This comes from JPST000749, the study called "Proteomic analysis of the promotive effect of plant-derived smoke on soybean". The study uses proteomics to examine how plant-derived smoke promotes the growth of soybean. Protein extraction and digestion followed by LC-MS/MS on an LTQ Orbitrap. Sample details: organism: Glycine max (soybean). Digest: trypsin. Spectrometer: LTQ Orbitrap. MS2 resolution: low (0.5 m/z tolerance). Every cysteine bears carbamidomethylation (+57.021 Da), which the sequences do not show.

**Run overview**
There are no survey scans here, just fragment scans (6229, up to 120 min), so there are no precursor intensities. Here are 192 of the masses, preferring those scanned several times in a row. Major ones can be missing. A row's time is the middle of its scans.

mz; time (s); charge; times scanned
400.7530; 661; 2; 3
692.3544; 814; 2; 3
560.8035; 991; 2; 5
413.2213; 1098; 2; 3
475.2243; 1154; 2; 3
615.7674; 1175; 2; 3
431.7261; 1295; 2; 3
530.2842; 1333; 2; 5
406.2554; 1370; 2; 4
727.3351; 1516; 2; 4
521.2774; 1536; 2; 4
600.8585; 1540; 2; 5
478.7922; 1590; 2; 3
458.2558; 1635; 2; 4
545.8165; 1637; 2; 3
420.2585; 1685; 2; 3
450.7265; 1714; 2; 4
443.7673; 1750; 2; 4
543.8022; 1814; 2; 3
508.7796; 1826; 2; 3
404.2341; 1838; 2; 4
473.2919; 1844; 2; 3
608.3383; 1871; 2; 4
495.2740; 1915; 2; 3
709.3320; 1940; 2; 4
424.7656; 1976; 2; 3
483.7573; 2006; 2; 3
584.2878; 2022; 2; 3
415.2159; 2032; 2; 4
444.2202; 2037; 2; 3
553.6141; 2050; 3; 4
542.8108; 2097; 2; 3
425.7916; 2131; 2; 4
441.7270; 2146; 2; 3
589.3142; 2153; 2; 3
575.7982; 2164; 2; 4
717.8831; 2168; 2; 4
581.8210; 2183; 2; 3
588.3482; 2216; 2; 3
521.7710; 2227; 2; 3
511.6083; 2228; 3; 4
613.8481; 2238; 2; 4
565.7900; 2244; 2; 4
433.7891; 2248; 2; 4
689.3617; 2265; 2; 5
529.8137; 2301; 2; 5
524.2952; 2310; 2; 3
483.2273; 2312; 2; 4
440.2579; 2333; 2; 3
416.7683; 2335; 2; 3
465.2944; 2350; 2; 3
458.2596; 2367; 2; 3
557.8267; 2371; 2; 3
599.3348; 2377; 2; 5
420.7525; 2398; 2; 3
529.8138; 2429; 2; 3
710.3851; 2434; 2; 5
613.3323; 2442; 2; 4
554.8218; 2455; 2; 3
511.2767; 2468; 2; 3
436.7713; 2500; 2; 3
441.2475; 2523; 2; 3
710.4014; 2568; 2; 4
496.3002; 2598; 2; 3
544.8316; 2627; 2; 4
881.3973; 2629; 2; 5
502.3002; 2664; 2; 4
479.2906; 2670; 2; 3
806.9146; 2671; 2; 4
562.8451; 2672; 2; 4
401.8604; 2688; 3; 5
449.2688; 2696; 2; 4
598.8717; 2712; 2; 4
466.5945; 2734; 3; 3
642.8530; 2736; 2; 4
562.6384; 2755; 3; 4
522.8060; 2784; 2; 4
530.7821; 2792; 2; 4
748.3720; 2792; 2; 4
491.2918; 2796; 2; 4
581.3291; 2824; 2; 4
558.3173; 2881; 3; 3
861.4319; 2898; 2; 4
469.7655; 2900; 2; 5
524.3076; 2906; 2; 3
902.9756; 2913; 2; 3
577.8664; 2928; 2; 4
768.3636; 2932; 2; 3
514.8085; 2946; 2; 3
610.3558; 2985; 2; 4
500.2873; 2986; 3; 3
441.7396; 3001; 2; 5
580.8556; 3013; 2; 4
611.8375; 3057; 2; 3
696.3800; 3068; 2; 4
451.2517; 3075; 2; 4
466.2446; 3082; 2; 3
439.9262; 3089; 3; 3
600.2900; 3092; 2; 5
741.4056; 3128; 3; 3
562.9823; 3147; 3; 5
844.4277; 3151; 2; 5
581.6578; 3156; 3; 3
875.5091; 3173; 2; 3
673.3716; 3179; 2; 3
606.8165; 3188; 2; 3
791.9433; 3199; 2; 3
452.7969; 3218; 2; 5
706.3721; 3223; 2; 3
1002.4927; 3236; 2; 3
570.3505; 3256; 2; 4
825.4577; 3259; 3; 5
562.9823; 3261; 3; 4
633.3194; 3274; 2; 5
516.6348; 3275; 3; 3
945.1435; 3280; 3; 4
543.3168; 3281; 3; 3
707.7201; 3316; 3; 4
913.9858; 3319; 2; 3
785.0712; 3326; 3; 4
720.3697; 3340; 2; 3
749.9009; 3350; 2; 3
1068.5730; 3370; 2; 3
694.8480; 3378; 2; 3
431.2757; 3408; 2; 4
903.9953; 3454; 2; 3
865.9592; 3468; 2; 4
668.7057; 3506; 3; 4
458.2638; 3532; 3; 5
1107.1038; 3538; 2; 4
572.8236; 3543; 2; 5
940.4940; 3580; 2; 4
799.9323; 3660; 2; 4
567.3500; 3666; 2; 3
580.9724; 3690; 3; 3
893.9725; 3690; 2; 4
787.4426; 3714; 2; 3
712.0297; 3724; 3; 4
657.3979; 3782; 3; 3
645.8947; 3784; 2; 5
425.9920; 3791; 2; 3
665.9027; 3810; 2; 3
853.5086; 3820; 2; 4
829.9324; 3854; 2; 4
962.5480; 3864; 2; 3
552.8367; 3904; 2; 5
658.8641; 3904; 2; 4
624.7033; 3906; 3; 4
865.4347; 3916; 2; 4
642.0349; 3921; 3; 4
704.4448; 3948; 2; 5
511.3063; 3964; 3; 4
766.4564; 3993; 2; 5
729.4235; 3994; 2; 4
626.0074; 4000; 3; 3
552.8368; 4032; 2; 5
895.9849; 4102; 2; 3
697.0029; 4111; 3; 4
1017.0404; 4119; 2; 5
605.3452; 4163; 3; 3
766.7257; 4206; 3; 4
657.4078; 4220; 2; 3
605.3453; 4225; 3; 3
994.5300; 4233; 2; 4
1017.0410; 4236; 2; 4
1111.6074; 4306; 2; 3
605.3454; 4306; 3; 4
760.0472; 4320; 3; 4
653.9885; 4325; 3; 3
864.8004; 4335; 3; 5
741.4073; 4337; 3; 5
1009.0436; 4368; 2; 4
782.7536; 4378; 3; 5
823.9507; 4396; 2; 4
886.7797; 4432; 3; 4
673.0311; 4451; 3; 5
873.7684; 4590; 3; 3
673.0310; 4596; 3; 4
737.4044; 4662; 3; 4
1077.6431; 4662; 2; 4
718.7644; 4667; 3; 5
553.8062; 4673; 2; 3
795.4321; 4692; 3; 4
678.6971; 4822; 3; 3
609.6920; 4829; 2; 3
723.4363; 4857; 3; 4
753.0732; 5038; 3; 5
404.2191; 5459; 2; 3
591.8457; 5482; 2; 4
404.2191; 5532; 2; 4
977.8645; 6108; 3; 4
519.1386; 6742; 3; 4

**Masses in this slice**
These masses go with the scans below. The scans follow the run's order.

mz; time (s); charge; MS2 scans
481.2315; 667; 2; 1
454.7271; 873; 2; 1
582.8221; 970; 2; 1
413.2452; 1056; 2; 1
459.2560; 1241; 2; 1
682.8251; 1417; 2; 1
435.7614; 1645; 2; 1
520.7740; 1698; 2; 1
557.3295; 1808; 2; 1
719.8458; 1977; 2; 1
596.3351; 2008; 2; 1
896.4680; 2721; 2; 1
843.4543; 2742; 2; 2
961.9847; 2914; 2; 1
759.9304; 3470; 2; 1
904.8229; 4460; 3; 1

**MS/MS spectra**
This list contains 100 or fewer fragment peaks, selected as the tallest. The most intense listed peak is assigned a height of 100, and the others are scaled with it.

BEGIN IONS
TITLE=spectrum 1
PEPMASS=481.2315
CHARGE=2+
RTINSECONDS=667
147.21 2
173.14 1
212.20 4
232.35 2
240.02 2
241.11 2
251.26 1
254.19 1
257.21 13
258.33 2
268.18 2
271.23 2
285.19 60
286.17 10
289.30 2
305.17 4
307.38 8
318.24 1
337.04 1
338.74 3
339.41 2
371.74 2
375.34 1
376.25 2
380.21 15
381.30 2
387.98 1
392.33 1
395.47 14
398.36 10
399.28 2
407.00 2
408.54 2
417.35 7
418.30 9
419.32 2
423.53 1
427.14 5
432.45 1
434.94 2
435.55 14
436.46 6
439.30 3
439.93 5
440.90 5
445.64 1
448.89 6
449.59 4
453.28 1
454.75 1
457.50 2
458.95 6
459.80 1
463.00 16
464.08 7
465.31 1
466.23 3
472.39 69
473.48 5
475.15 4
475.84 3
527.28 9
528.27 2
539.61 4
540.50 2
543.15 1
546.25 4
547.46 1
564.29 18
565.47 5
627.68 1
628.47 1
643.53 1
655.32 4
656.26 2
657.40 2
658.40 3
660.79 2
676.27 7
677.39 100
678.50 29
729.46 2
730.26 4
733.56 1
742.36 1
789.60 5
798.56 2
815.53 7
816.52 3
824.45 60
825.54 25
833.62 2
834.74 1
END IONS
Interpretation: HFIEQCK
Estimated confidence: 99%
Identified fragments: 677.39 y(5); 472.39 precursor-H2O++; 285.19 b(2); 824.45 y(6); 678.50 y(5) isotope; 825.54 y(6) isotope; 564.29 y(4); 380.21 b(3)-H2O; 257.21 a(2); 398.36 b(3); 418.30 y(3)-NH3; 527.28 b(4); 815.53 b(6); 565.47 y(4) isotope; 546.25 y(4)-H2O; 655.32 b(5); 816.52 b(6) isotope; 381.30 b(3)-H2O isotope; 419.32 y(3)-NH3 isotope; 656.26 b(5) isotope; 399.28 b(3) isotope; 528.27 b(4) isotope

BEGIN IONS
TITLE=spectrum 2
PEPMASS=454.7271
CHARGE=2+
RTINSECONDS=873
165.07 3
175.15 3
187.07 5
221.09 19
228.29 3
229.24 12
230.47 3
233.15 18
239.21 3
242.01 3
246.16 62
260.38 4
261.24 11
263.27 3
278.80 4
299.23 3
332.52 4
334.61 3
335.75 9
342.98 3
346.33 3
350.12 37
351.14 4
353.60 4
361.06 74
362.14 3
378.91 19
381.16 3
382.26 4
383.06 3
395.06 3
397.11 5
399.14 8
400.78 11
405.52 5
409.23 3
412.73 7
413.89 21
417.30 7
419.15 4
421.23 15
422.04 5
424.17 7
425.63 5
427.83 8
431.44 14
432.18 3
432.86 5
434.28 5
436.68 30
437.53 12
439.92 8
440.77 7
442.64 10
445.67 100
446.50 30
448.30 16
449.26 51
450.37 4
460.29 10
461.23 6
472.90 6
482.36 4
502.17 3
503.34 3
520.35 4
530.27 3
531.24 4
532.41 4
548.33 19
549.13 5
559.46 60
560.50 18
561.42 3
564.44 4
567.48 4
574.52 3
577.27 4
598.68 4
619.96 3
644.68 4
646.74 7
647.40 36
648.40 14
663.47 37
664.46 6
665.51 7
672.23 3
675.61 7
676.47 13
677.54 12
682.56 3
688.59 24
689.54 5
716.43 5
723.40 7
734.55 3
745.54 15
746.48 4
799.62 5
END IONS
Interpretation: YGEVVDAR
Estimated confidence: 99%
Identified fragments: 445.67 precursor-H2O++; 361.06 y(3); 246.16 y(2); 559.46 y(5); 449.26 b(4); 350.12 b(3); 663.47 b(6); 688.59 y(6); 548.33 b(5); 221.09 b(2); 560.50 y(5) isotope; 745.54 y(7); 229.24 y(2)-NH3; 460.29 y(4); 664.46 b(6) isotope; 549.13 b(5) isotope; 716.43 b(7)-H2O; 689.54 y(6) isotope; 450.37 b(4) isotope; 746.48 y(7) isotope; 351.14 b(3) isotope; 362.14 y(3) isotope; 530.27 b(5)-H2O; 175.15 y(1)

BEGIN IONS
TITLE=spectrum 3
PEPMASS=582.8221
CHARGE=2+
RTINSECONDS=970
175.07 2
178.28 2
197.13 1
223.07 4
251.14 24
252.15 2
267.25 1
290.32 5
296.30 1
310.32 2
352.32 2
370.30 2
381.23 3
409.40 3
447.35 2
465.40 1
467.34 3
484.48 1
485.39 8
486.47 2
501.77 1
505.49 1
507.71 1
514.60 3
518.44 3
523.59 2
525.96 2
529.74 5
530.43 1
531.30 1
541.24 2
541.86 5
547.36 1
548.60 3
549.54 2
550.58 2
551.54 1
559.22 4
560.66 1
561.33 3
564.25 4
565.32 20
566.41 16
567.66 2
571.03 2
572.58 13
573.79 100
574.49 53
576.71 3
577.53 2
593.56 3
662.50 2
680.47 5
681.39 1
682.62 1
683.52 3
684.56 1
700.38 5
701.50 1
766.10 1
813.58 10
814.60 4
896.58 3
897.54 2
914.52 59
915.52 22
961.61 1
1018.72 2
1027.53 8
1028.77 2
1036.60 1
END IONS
Interpretation: HLTIQSPPSGK
Estimated confidence: 99%
Identified fragments: 573.79 precursor-H2O++; 914.52 y(9); 251.14 b(2); 915.52 y(9) isotope; 565.32 a(5); 572.58 y(6); 813.58 y(8); 485.39 y(5); 1027.53 y(10); 680.47 b(6); 700.38 y(7); 814.60 y(8) isotope; 896.58 y(9)-H2O; 683.52 y(7)-NH3; 593.56 b(5); 467.34 y(5)-H2O; 514.60 y(10)++; 662.50 b(6)-H2O; 447.35 b(4)-H2O; 352.32 b(3); 486.47 y(5) isotope; 684.56 y(7)-NH3 isotope; 701.50 y(7) isotope; 681.39 b(6) isotope

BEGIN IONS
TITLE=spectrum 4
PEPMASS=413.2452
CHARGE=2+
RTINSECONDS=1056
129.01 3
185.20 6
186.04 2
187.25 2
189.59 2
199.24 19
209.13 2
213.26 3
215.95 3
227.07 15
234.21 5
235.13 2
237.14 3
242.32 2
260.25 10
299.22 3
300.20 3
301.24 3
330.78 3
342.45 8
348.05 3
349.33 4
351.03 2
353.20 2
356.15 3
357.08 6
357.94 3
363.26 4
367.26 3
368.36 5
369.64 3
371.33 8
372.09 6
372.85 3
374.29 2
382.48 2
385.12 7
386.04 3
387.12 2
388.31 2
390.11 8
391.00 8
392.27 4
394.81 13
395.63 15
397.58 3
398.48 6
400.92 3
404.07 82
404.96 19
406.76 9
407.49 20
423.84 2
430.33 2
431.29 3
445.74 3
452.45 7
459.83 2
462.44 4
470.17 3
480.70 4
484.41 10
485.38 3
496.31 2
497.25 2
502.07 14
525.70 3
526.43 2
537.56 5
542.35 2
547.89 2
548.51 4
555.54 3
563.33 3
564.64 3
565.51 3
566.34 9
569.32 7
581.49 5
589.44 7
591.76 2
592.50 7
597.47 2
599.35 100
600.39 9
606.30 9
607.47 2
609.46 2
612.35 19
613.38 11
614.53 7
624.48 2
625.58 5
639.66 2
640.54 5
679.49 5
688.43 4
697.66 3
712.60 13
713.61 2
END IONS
Interpretation: LLDIHSK
Estimated confidence: 90%
Identified fragments: 599.35 y(5); 404.07 precursor-H2O++; 199.24 a(2); 227.07 b(2); 712.60 y(6); 484.41 y(4); 600.39 y(5) isotope; 342.45 b(3); 371.33 y(3); 592.50 b(5); 679.49 b(6); 234.21 y(2); 485.38 y(4) isotope; 713.61 y(6) isotope

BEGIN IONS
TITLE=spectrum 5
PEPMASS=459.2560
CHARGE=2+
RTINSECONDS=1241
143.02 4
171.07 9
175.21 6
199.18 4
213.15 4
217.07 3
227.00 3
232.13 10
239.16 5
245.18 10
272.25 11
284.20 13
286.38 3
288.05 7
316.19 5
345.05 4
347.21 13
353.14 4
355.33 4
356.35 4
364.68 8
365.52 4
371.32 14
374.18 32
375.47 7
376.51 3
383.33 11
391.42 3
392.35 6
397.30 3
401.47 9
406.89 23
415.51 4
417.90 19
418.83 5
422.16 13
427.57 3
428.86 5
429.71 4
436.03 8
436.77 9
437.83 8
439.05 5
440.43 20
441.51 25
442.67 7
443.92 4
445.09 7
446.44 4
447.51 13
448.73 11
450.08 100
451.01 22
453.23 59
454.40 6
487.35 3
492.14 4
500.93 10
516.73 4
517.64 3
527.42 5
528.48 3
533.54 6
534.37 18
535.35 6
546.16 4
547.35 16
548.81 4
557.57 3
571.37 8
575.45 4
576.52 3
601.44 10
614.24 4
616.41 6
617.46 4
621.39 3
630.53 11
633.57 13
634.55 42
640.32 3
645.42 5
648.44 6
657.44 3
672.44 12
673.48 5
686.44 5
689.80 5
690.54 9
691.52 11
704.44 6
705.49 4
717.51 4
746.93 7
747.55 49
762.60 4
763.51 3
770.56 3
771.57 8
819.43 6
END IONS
Interpretation: AVISSIDGR
Estimated confidence: 75%
Identified fragments: 450.08 precursor-H2O++; 747.55 y(7); 634.55 y(6); 374.18 y(7)++; 547.35 y(5); 371.32 b(4); 284.20 b(3); 347.21 y(3); 232.13 y(2); 171.07 b(2); 571.37 b(6); 616.41 y(6)-H2O; 175.21 y(1); 686.44 b(7)

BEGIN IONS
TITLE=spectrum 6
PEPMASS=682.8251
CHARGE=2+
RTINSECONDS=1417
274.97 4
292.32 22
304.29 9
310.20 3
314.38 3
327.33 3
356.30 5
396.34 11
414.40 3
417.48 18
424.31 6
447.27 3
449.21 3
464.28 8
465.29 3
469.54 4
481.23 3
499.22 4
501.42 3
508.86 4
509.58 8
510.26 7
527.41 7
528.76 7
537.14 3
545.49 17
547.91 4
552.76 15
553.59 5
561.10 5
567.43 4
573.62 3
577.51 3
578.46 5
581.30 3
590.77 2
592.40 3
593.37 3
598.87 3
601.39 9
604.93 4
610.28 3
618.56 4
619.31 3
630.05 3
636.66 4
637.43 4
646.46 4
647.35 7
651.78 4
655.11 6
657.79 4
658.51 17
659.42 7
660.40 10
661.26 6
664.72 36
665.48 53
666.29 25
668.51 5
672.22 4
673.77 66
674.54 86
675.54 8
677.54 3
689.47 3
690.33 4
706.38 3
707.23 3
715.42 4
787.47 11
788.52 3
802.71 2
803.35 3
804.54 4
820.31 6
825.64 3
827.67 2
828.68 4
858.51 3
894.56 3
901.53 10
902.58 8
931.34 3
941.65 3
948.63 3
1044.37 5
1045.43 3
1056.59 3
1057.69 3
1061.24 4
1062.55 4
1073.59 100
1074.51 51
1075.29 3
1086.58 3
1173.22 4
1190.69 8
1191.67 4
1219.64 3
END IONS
Interpretation: YQGDNELQLER
Estimated confidence: 99%
Identified fragments: 1073.59 y(9); 673.77 precursor-H2O++; 1074.51 y(9) isotope; 292.32 b(2); 417.48 y(3); 545.49 y(4); 658.51 y(5); 787.47 y(6); 901.53 y(7); 601.39 y(10)++; 304.29 y(2); 464.28 b(4); 1190.69 b(10); 659.42 y(5) isotope; 527.41 y(4)-H2O; 578.46 b(5); 690.33 b(6)-NH3; 1191.67 b(10) isotope; 465.29 b(4) isotope; 788.52 y(6) isotope; 1056.59 y(9)-NH3; 948.63 b(8); 447.27 b(4)-NH3; 1057.69 y(9)-NH3 isotope; 803.35 b(7)-NH3

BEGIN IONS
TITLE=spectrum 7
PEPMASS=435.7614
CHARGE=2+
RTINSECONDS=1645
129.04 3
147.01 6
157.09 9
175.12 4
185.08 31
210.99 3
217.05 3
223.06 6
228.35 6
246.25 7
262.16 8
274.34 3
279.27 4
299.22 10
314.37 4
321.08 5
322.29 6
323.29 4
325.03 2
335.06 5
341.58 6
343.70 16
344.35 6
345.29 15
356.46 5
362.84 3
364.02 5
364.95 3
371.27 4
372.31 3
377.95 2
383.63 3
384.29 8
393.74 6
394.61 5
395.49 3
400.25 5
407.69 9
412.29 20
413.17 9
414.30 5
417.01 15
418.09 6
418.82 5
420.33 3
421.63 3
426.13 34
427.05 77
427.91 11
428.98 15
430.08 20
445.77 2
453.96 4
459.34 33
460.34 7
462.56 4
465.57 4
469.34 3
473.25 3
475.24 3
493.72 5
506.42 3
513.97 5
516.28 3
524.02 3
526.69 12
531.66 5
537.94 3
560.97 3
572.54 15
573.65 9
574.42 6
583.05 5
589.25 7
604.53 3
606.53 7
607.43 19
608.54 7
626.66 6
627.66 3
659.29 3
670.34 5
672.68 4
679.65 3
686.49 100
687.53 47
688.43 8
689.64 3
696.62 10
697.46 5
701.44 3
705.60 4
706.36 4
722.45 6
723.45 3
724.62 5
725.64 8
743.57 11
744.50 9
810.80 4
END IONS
Interpretation: AININGLR
Estimated confidence: 75%
Lower-ranked matches: LANLNVAR (25%)
The evidence is split between these peptides.
Identified fragments for the first candidate: 686.49 y(6); 427.05 precursor-H2O++; 687.53 y(6) isotope; 459.34 y(4); 185.08 b(2); 412.29 b(4); 343.70 y(6)++; 572.54 y(5); 345.29 y(3); 696.62 b(7); 299.22 b(3); 157.09 y(1)-H2O or a(2); 460.34 y(4) isotope; 697.46 b(7) isotope; 175.12 y(1)

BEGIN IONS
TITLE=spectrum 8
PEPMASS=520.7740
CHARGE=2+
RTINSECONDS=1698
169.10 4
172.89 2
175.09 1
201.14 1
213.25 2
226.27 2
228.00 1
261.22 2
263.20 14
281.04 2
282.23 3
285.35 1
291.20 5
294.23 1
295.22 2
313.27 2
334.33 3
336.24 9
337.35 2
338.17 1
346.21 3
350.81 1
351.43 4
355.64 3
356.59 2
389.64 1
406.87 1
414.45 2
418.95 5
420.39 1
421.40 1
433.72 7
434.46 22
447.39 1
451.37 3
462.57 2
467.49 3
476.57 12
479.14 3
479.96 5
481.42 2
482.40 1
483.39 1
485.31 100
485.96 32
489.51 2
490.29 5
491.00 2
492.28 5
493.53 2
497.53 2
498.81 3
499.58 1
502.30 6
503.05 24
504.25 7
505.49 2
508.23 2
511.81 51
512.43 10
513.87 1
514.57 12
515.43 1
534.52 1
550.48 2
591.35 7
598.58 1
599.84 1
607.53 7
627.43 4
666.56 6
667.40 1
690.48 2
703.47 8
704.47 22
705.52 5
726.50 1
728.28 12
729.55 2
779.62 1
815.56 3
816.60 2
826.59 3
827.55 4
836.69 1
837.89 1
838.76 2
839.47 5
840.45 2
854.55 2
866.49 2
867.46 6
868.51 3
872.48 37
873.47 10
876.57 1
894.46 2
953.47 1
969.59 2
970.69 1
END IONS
Interpretation: APGSTLYGFK
Estimated confidence: 99%
Identified fragments: 485.31 y(9)++; 511.81 precursor-H2O++; 872.48 y(8); 476.57 y(9)-H2O++; 728.28 y(6); 514.57 y(4); 873.47 y(8) isotope; 627.43 y(5); 169.10 b(2); 351.43 y(3); 815.56 y(7); 690.48 b(7); 894.46 b(9); 969.59 y(9); 816.60 y(7) isotope; 970.69 y(9) isotope; 515.43 y(4) isotope

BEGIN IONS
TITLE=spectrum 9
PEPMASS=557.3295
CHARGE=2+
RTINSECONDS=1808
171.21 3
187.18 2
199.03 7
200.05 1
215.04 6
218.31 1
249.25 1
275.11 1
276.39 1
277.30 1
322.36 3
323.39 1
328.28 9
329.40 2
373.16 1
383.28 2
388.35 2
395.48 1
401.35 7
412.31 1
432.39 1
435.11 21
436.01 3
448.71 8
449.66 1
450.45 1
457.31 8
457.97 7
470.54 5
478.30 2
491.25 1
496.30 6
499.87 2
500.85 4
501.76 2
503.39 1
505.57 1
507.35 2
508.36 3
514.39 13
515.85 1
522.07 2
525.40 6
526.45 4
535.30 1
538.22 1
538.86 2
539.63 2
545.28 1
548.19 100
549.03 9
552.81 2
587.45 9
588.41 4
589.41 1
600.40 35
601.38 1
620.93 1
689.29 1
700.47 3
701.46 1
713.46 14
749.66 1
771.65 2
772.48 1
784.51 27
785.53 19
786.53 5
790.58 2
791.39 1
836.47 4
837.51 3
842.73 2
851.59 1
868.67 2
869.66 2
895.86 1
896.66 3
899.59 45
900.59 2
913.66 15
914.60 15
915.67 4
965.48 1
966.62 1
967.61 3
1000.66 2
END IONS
Interpretation: LTGEIPATLAK
Estimated confidence: 99%
Identified fragments: 548.19 precursor-H2O++; 899.59 y(9); 600.40 y(6); 713.46 y(7); 514.39 b(5); 401.35 b(4); 496.30 b(5)-H2O; 215.04 b(2); 500.85 y(10)++; 967.61 b(10); 896.66 b(9); 1000.66 y(10); 187.18 a(2); 900.59 y(9) isotope; 601.38 y(6) isotope

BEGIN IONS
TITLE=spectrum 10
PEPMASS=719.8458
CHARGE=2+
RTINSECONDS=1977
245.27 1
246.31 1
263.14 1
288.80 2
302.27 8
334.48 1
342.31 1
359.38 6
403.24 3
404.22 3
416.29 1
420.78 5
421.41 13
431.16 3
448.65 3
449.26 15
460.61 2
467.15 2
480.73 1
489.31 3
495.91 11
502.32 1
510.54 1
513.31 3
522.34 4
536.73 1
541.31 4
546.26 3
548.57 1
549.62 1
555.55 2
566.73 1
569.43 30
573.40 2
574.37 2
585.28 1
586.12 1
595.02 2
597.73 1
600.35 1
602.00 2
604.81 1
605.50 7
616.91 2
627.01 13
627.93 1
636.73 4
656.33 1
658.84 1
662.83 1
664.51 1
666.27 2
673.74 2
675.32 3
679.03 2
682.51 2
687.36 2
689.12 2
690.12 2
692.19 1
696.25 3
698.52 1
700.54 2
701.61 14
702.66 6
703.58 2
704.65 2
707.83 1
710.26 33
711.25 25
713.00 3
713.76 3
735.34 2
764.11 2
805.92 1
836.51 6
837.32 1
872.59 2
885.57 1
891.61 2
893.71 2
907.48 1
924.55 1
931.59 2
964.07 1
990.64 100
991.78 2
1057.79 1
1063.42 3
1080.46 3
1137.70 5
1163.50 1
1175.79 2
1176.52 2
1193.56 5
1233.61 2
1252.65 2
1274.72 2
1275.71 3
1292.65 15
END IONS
Interpretation: GEDFPEQNYIVK
Estimated confidence: 99%
Identified fragments: 990.64 y(8); 569.43 y(9)++; 449.26 b(4); 1292.65 b(11); 627.01 y(10)++; 495.91 y(8)++; 302.27 b(3); 359.38 y(3); 1137.70 y(9); 1193.56 b(10); 522.34 y(4); 546.26 b(5); 675.32 b(6); 1275.71 b(11)-NH3; 431.16 b(4)-H2O; 1063.42 b(9)-NH3; 1080.46 b(9); 1252.65 y(10); 991.78 y(8) isotope

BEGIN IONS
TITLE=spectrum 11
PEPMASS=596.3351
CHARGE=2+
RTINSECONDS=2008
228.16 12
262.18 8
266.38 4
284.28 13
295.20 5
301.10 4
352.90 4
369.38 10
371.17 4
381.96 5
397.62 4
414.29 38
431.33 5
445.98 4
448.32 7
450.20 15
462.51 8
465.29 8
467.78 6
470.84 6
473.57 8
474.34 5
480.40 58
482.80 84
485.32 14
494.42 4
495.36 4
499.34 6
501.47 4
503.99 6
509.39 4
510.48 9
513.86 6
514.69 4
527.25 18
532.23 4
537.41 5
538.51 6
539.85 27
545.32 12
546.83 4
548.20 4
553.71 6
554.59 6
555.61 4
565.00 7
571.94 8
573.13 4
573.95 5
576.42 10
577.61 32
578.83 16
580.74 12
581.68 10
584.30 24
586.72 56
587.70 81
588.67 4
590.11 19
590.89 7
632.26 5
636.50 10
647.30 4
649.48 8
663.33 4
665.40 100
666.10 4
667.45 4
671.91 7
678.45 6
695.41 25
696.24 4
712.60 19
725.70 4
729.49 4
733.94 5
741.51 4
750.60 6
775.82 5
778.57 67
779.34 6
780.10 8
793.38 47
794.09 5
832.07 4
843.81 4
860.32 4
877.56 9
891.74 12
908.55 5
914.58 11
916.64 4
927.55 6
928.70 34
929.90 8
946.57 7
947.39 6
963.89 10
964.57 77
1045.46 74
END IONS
Interpretation: INWLANPVHK
Estimated confidence: 99%
Identified fragments: 665.40 y(6); 482.80 y(8)++; 587.70 precursor-H2O++; 964.57 y(8); 1045.46 b(9); 778.57 y(7); 480.40 y(4); 414.29 b(3); 539.85 y(9)++; 695.41 b(6)-NH3; 712.60 b(6); 527.25 b(4); 284.28 y(2); 228.16 b(2); 510.48 b(4)-NH3; 499.34 a(4); 908.55 b(8); 696.24 b(6)-NH3 isotope; 509.39 b(4)-H2O

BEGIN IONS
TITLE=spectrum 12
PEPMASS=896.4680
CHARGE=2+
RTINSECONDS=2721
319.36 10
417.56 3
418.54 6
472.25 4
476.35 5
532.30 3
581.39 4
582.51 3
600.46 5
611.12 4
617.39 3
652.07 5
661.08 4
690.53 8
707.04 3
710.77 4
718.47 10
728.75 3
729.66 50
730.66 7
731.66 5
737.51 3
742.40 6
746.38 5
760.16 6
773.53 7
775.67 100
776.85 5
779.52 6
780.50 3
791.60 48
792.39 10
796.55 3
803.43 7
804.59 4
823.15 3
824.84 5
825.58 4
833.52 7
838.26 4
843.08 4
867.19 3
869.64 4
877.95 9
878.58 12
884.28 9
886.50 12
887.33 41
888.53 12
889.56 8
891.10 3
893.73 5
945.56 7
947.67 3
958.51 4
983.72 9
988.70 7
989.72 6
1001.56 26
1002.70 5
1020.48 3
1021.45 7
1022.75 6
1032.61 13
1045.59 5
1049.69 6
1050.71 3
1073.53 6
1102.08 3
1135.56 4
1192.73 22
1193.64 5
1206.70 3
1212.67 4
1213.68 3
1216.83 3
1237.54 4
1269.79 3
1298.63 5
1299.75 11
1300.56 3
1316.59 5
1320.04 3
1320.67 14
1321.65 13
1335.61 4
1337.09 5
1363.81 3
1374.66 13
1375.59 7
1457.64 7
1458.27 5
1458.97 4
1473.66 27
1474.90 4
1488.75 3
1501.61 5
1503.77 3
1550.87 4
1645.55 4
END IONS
Interpretation: SGIDVQCQIPLYVATK
Estimated confidence: 99%
Identified fragments: 791.60 y(7); 887.33 precursor-H2O++; 1473.66 b(13); 1001.56 b(9); 1192.73 y(10); 1320.67 y(11); 1374.66 b(12); 1032.61 y(9); 1321.65 y(11) isotope; 886.50 y(8)-H2O; 319.36 y(3); 983.72 b(9)-H2O; 1375.59 b(12) isotope; 773.53 y(7)-H2O; 742.40 b(7)-H2O; 418.54 y(4); 1002.70 b(9) isotope; 600.46 b(6); 472.25 b(5); 581.39 y(5)

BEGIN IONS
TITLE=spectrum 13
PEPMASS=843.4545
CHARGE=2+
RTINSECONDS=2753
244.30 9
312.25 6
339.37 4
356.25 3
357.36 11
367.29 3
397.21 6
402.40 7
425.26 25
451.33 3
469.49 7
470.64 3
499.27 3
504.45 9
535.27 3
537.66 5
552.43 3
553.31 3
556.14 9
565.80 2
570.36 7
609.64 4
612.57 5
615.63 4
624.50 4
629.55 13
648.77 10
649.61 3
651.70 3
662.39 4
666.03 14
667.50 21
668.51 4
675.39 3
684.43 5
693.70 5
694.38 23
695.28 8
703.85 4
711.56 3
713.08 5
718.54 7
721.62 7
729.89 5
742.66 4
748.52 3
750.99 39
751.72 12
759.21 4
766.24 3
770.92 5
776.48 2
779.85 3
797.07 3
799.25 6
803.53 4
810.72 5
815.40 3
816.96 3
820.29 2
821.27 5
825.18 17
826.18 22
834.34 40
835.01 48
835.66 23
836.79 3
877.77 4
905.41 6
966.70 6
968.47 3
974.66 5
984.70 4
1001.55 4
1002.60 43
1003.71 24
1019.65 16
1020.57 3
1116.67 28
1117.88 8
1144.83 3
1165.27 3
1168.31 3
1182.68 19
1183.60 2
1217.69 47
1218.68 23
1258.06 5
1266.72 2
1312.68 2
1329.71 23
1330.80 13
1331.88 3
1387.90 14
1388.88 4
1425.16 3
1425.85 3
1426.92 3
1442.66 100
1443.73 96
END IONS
Interpretation: GQIGITNPTHYFLPK
Estimated confidence: 99%
Identified fragments: 1442.66 b(13); 1443.73 b(13) isotope; 1217.69 y(10); 1002.60 y(8); 834.34 precursor-H2O++; 750.99 y(13)++; 1116.67 y(9); 1003.71 y(8) isotope; 1329.71 b(12); 694.38 y(12)++; 1218.68 y(10) isotope; 667.50 y(5); 1182.68 b(11); 1019.65 b(10); 666.03 y(11)++; 1387.90 y(12); 1330.80 y(11); 357.36 y(3); 504.45 y(4); 244.30 y(2); 570.36 b(6); 469.49 b(5); 684.43 b(7); 1001.55 b(10)-H2O; 1388.88 y(12) isotope; 984.70 y(8)-H2O; 668.51 y(5) isotope; 1425.85 b(13)-NH3; 553.31 b(6)-NH3; 552.43 b(6)-H2O; 1020.57 b(10) isotope; 1426.92 b(13)-NH3 isotope; 451.33 b(5)-H2O; 356.25 b(4); 1331.88 y(11) isotope; 470.64 b(5) isotope; 1312.68 b(12)-NH3; 1183.60 b(11) isotope

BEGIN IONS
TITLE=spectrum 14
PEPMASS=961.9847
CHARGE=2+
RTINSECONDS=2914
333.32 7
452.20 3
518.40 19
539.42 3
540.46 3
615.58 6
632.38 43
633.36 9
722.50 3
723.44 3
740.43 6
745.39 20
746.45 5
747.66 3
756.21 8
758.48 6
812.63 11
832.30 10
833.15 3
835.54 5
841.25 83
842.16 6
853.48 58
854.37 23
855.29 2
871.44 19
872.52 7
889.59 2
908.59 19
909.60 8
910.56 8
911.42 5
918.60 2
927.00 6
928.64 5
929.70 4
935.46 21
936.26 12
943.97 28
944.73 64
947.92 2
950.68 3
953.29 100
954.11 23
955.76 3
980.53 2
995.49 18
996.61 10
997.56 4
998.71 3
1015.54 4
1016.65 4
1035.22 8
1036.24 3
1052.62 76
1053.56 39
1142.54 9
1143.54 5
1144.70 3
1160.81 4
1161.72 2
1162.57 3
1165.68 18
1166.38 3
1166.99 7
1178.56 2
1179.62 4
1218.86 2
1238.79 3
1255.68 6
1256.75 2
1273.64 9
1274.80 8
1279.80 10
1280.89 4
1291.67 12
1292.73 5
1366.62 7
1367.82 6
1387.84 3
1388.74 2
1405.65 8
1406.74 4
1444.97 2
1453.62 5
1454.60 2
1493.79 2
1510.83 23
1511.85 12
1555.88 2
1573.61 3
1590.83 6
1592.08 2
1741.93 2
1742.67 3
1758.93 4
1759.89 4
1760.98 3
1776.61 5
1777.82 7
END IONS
Interpretation: EIGLGSSNIGSYINGQWK
Estimated confidence: 99%
Identified fragments: 953.29 precursor-H2O++; 841.25 y(16)++; 1052.62 y(9); 853.48 b(9)-H2O; 632.38 y(5); 1053.56 y(9) isotope; 854.37 b(9)-H2O isotope; 1510.83 y(14); 745.39 y(6); 908.59 y(7); 871.44 b(9); 518.40 y(4); 995.49 y(8); 1165.68 y(10); 1511.85 y(14) isotope; 1291.67 b(13); 812.63 y(15)++; 996.61 y(8) isotope; 1279.80 y(11); 1273.64 b(13)-H2O; 633.36 y(5) isotope; 909.60 y(7) isotope; 756.21 y(14)++; 1405.65 b(14); 872.52 b(9) isotope; 1366.62 y(12); 333.32 y(2); 758.48 b(8); 1590.83 b(16); 1367.82 y(12) isotope; 740.43 b(8)-H2O; 746.45 y(6) isotope; 928.64 b(10); 1292.73 b(13) isotope; 1280.89 y(11) isotope; 1015.54 b(11); 1758.93 b(17)-H2O; 1406.74 b(14) isotope; 539.42 b(6)-H2O; 1387.84 b(14)-H2O; 452.20 b(5)-H2O; 1178.56 b(12); 1493.79 y(14)-NH3

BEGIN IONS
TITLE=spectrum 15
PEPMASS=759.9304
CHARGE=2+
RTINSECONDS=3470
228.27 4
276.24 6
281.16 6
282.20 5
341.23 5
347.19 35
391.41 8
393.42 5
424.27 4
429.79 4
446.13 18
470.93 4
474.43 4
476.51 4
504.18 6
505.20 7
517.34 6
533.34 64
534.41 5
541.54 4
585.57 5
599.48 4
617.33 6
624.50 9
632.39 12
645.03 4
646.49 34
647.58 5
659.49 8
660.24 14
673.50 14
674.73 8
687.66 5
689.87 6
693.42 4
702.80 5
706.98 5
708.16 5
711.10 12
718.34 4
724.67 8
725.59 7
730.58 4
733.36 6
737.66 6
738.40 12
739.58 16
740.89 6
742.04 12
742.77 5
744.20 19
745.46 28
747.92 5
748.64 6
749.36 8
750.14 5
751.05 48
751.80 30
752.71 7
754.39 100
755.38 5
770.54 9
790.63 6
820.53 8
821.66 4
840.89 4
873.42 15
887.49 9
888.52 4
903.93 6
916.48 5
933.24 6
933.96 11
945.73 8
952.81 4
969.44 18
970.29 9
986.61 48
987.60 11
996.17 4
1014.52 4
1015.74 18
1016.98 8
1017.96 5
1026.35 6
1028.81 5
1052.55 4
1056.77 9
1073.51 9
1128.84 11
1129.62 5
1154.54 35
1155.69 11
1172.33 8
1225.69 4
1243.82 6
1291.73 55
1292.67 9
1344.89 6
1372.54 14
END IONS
Interpretation: NIYLQQLLSVAEK
Estimated confidence: 99%
Identified fragments: 533.34 y(5); 1291.73 y(11); 751.05 precursor-H2O++; 986.61 b(8); 347.19 y(3); 646.49 y(6); 969.44 b(8)-NH3; 446.13 y(4); 1015.74 y(9); 873.42 b(7); 1372.54 b(12); 632.39 b(5); 987.60 b(8) isotope; 1128.84 y(10); 970.29 b(8)-NH3 isotope; 1292.67 y(11) isotope; 1073.51 b(9); 887.49 y(8); 391.41 b(3); 1243.82 b(11); 504.18 b(4); 276.24 y(2); 534.41 y(5) isotope; 647.58 y(6) isotope; 1225.69 b(11)-H2O; 228.27 b(2); 888.52 y(8) isotope

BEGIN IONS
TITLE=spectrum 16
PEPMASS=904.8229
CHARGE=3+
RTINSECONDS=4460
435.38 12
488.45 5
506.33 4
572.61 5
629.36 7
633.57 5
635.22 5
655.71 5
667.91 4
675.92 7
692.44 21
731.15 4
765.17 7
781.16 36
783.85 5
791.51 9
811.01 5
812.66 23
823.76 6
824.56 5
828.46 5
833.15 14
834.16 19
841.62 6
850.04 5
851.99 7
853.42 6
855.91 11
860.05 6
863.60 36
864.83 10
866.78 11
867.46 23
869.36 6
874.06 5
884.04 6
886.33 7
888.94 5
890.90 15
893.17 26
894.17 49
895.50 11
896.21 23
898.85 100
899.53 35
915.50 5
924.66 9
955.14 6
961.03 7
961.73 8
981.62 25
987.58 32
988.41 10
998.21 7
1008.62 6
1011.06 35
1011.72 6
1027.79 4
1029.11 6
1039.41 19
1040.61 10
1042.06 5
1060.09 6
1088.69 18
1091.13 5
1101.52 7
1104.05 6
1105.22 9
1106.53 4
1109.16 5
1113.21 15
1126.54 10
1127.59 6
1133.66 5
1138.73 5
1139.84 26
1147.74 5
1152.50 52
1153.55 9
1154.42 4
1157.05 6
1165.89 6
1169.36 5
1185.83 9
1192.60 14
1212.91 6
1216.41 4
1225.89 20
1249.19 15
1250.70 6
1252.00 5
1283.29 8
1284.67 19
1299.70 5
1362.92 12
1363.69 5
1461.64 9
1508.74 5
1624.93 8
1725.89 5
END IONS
Interpretation: LLIDNVEELLPIVYTPVVGEACQK
Estimated confidence: 99%
Identified fragments: 898.85 precursor-H2O+++; 1152.50 b(10); 894.17 y(16)++; 863.60 b(15)++; 781.16 y(14)++; 1011.06 b(18)++; 987.58 y(9); 1139.84 b(21)++; 692.44 y(6); 1088.69 y(10); 435.38 y(3); 1362.92 b(12); 988.41 y(9) isotope; 791.51 y(7); 1153.55 b(10) isotope; 961.73 b(17)++; 1624.93 b(14); 675.92 y(12)++; 506.33 y(4)

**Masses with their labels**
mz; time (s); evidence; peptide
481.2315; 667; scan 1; HFIEQCK
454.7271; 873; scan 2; YGEVVDAR
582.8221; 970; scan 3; HLTIQSPPSGK
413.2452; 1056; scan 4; LLDIHSK
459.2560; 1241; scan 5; AVISSIDGR (uncertain)
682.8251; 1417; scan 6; YQGDNELQLER
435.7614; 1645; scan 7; AININGLR (uncertain)
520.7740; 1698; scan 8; APGSTLYGFK
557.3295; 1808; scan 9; LTGEIPATLAK
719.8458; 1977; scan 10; GEDFPEQNYIVK
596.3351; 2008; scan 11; INWLANPVHK
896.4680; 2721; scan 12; SGIDVQCQIPLYVATK
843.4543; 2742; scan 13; GQIGITNPTHYFLPK
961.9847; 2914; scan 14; EIGLGSSNIGSYINGQWK
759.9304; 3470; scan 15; NIYLQQLLSVAEK
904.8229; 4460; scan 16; LLIDNVEELLPIVYTPVVGEACQK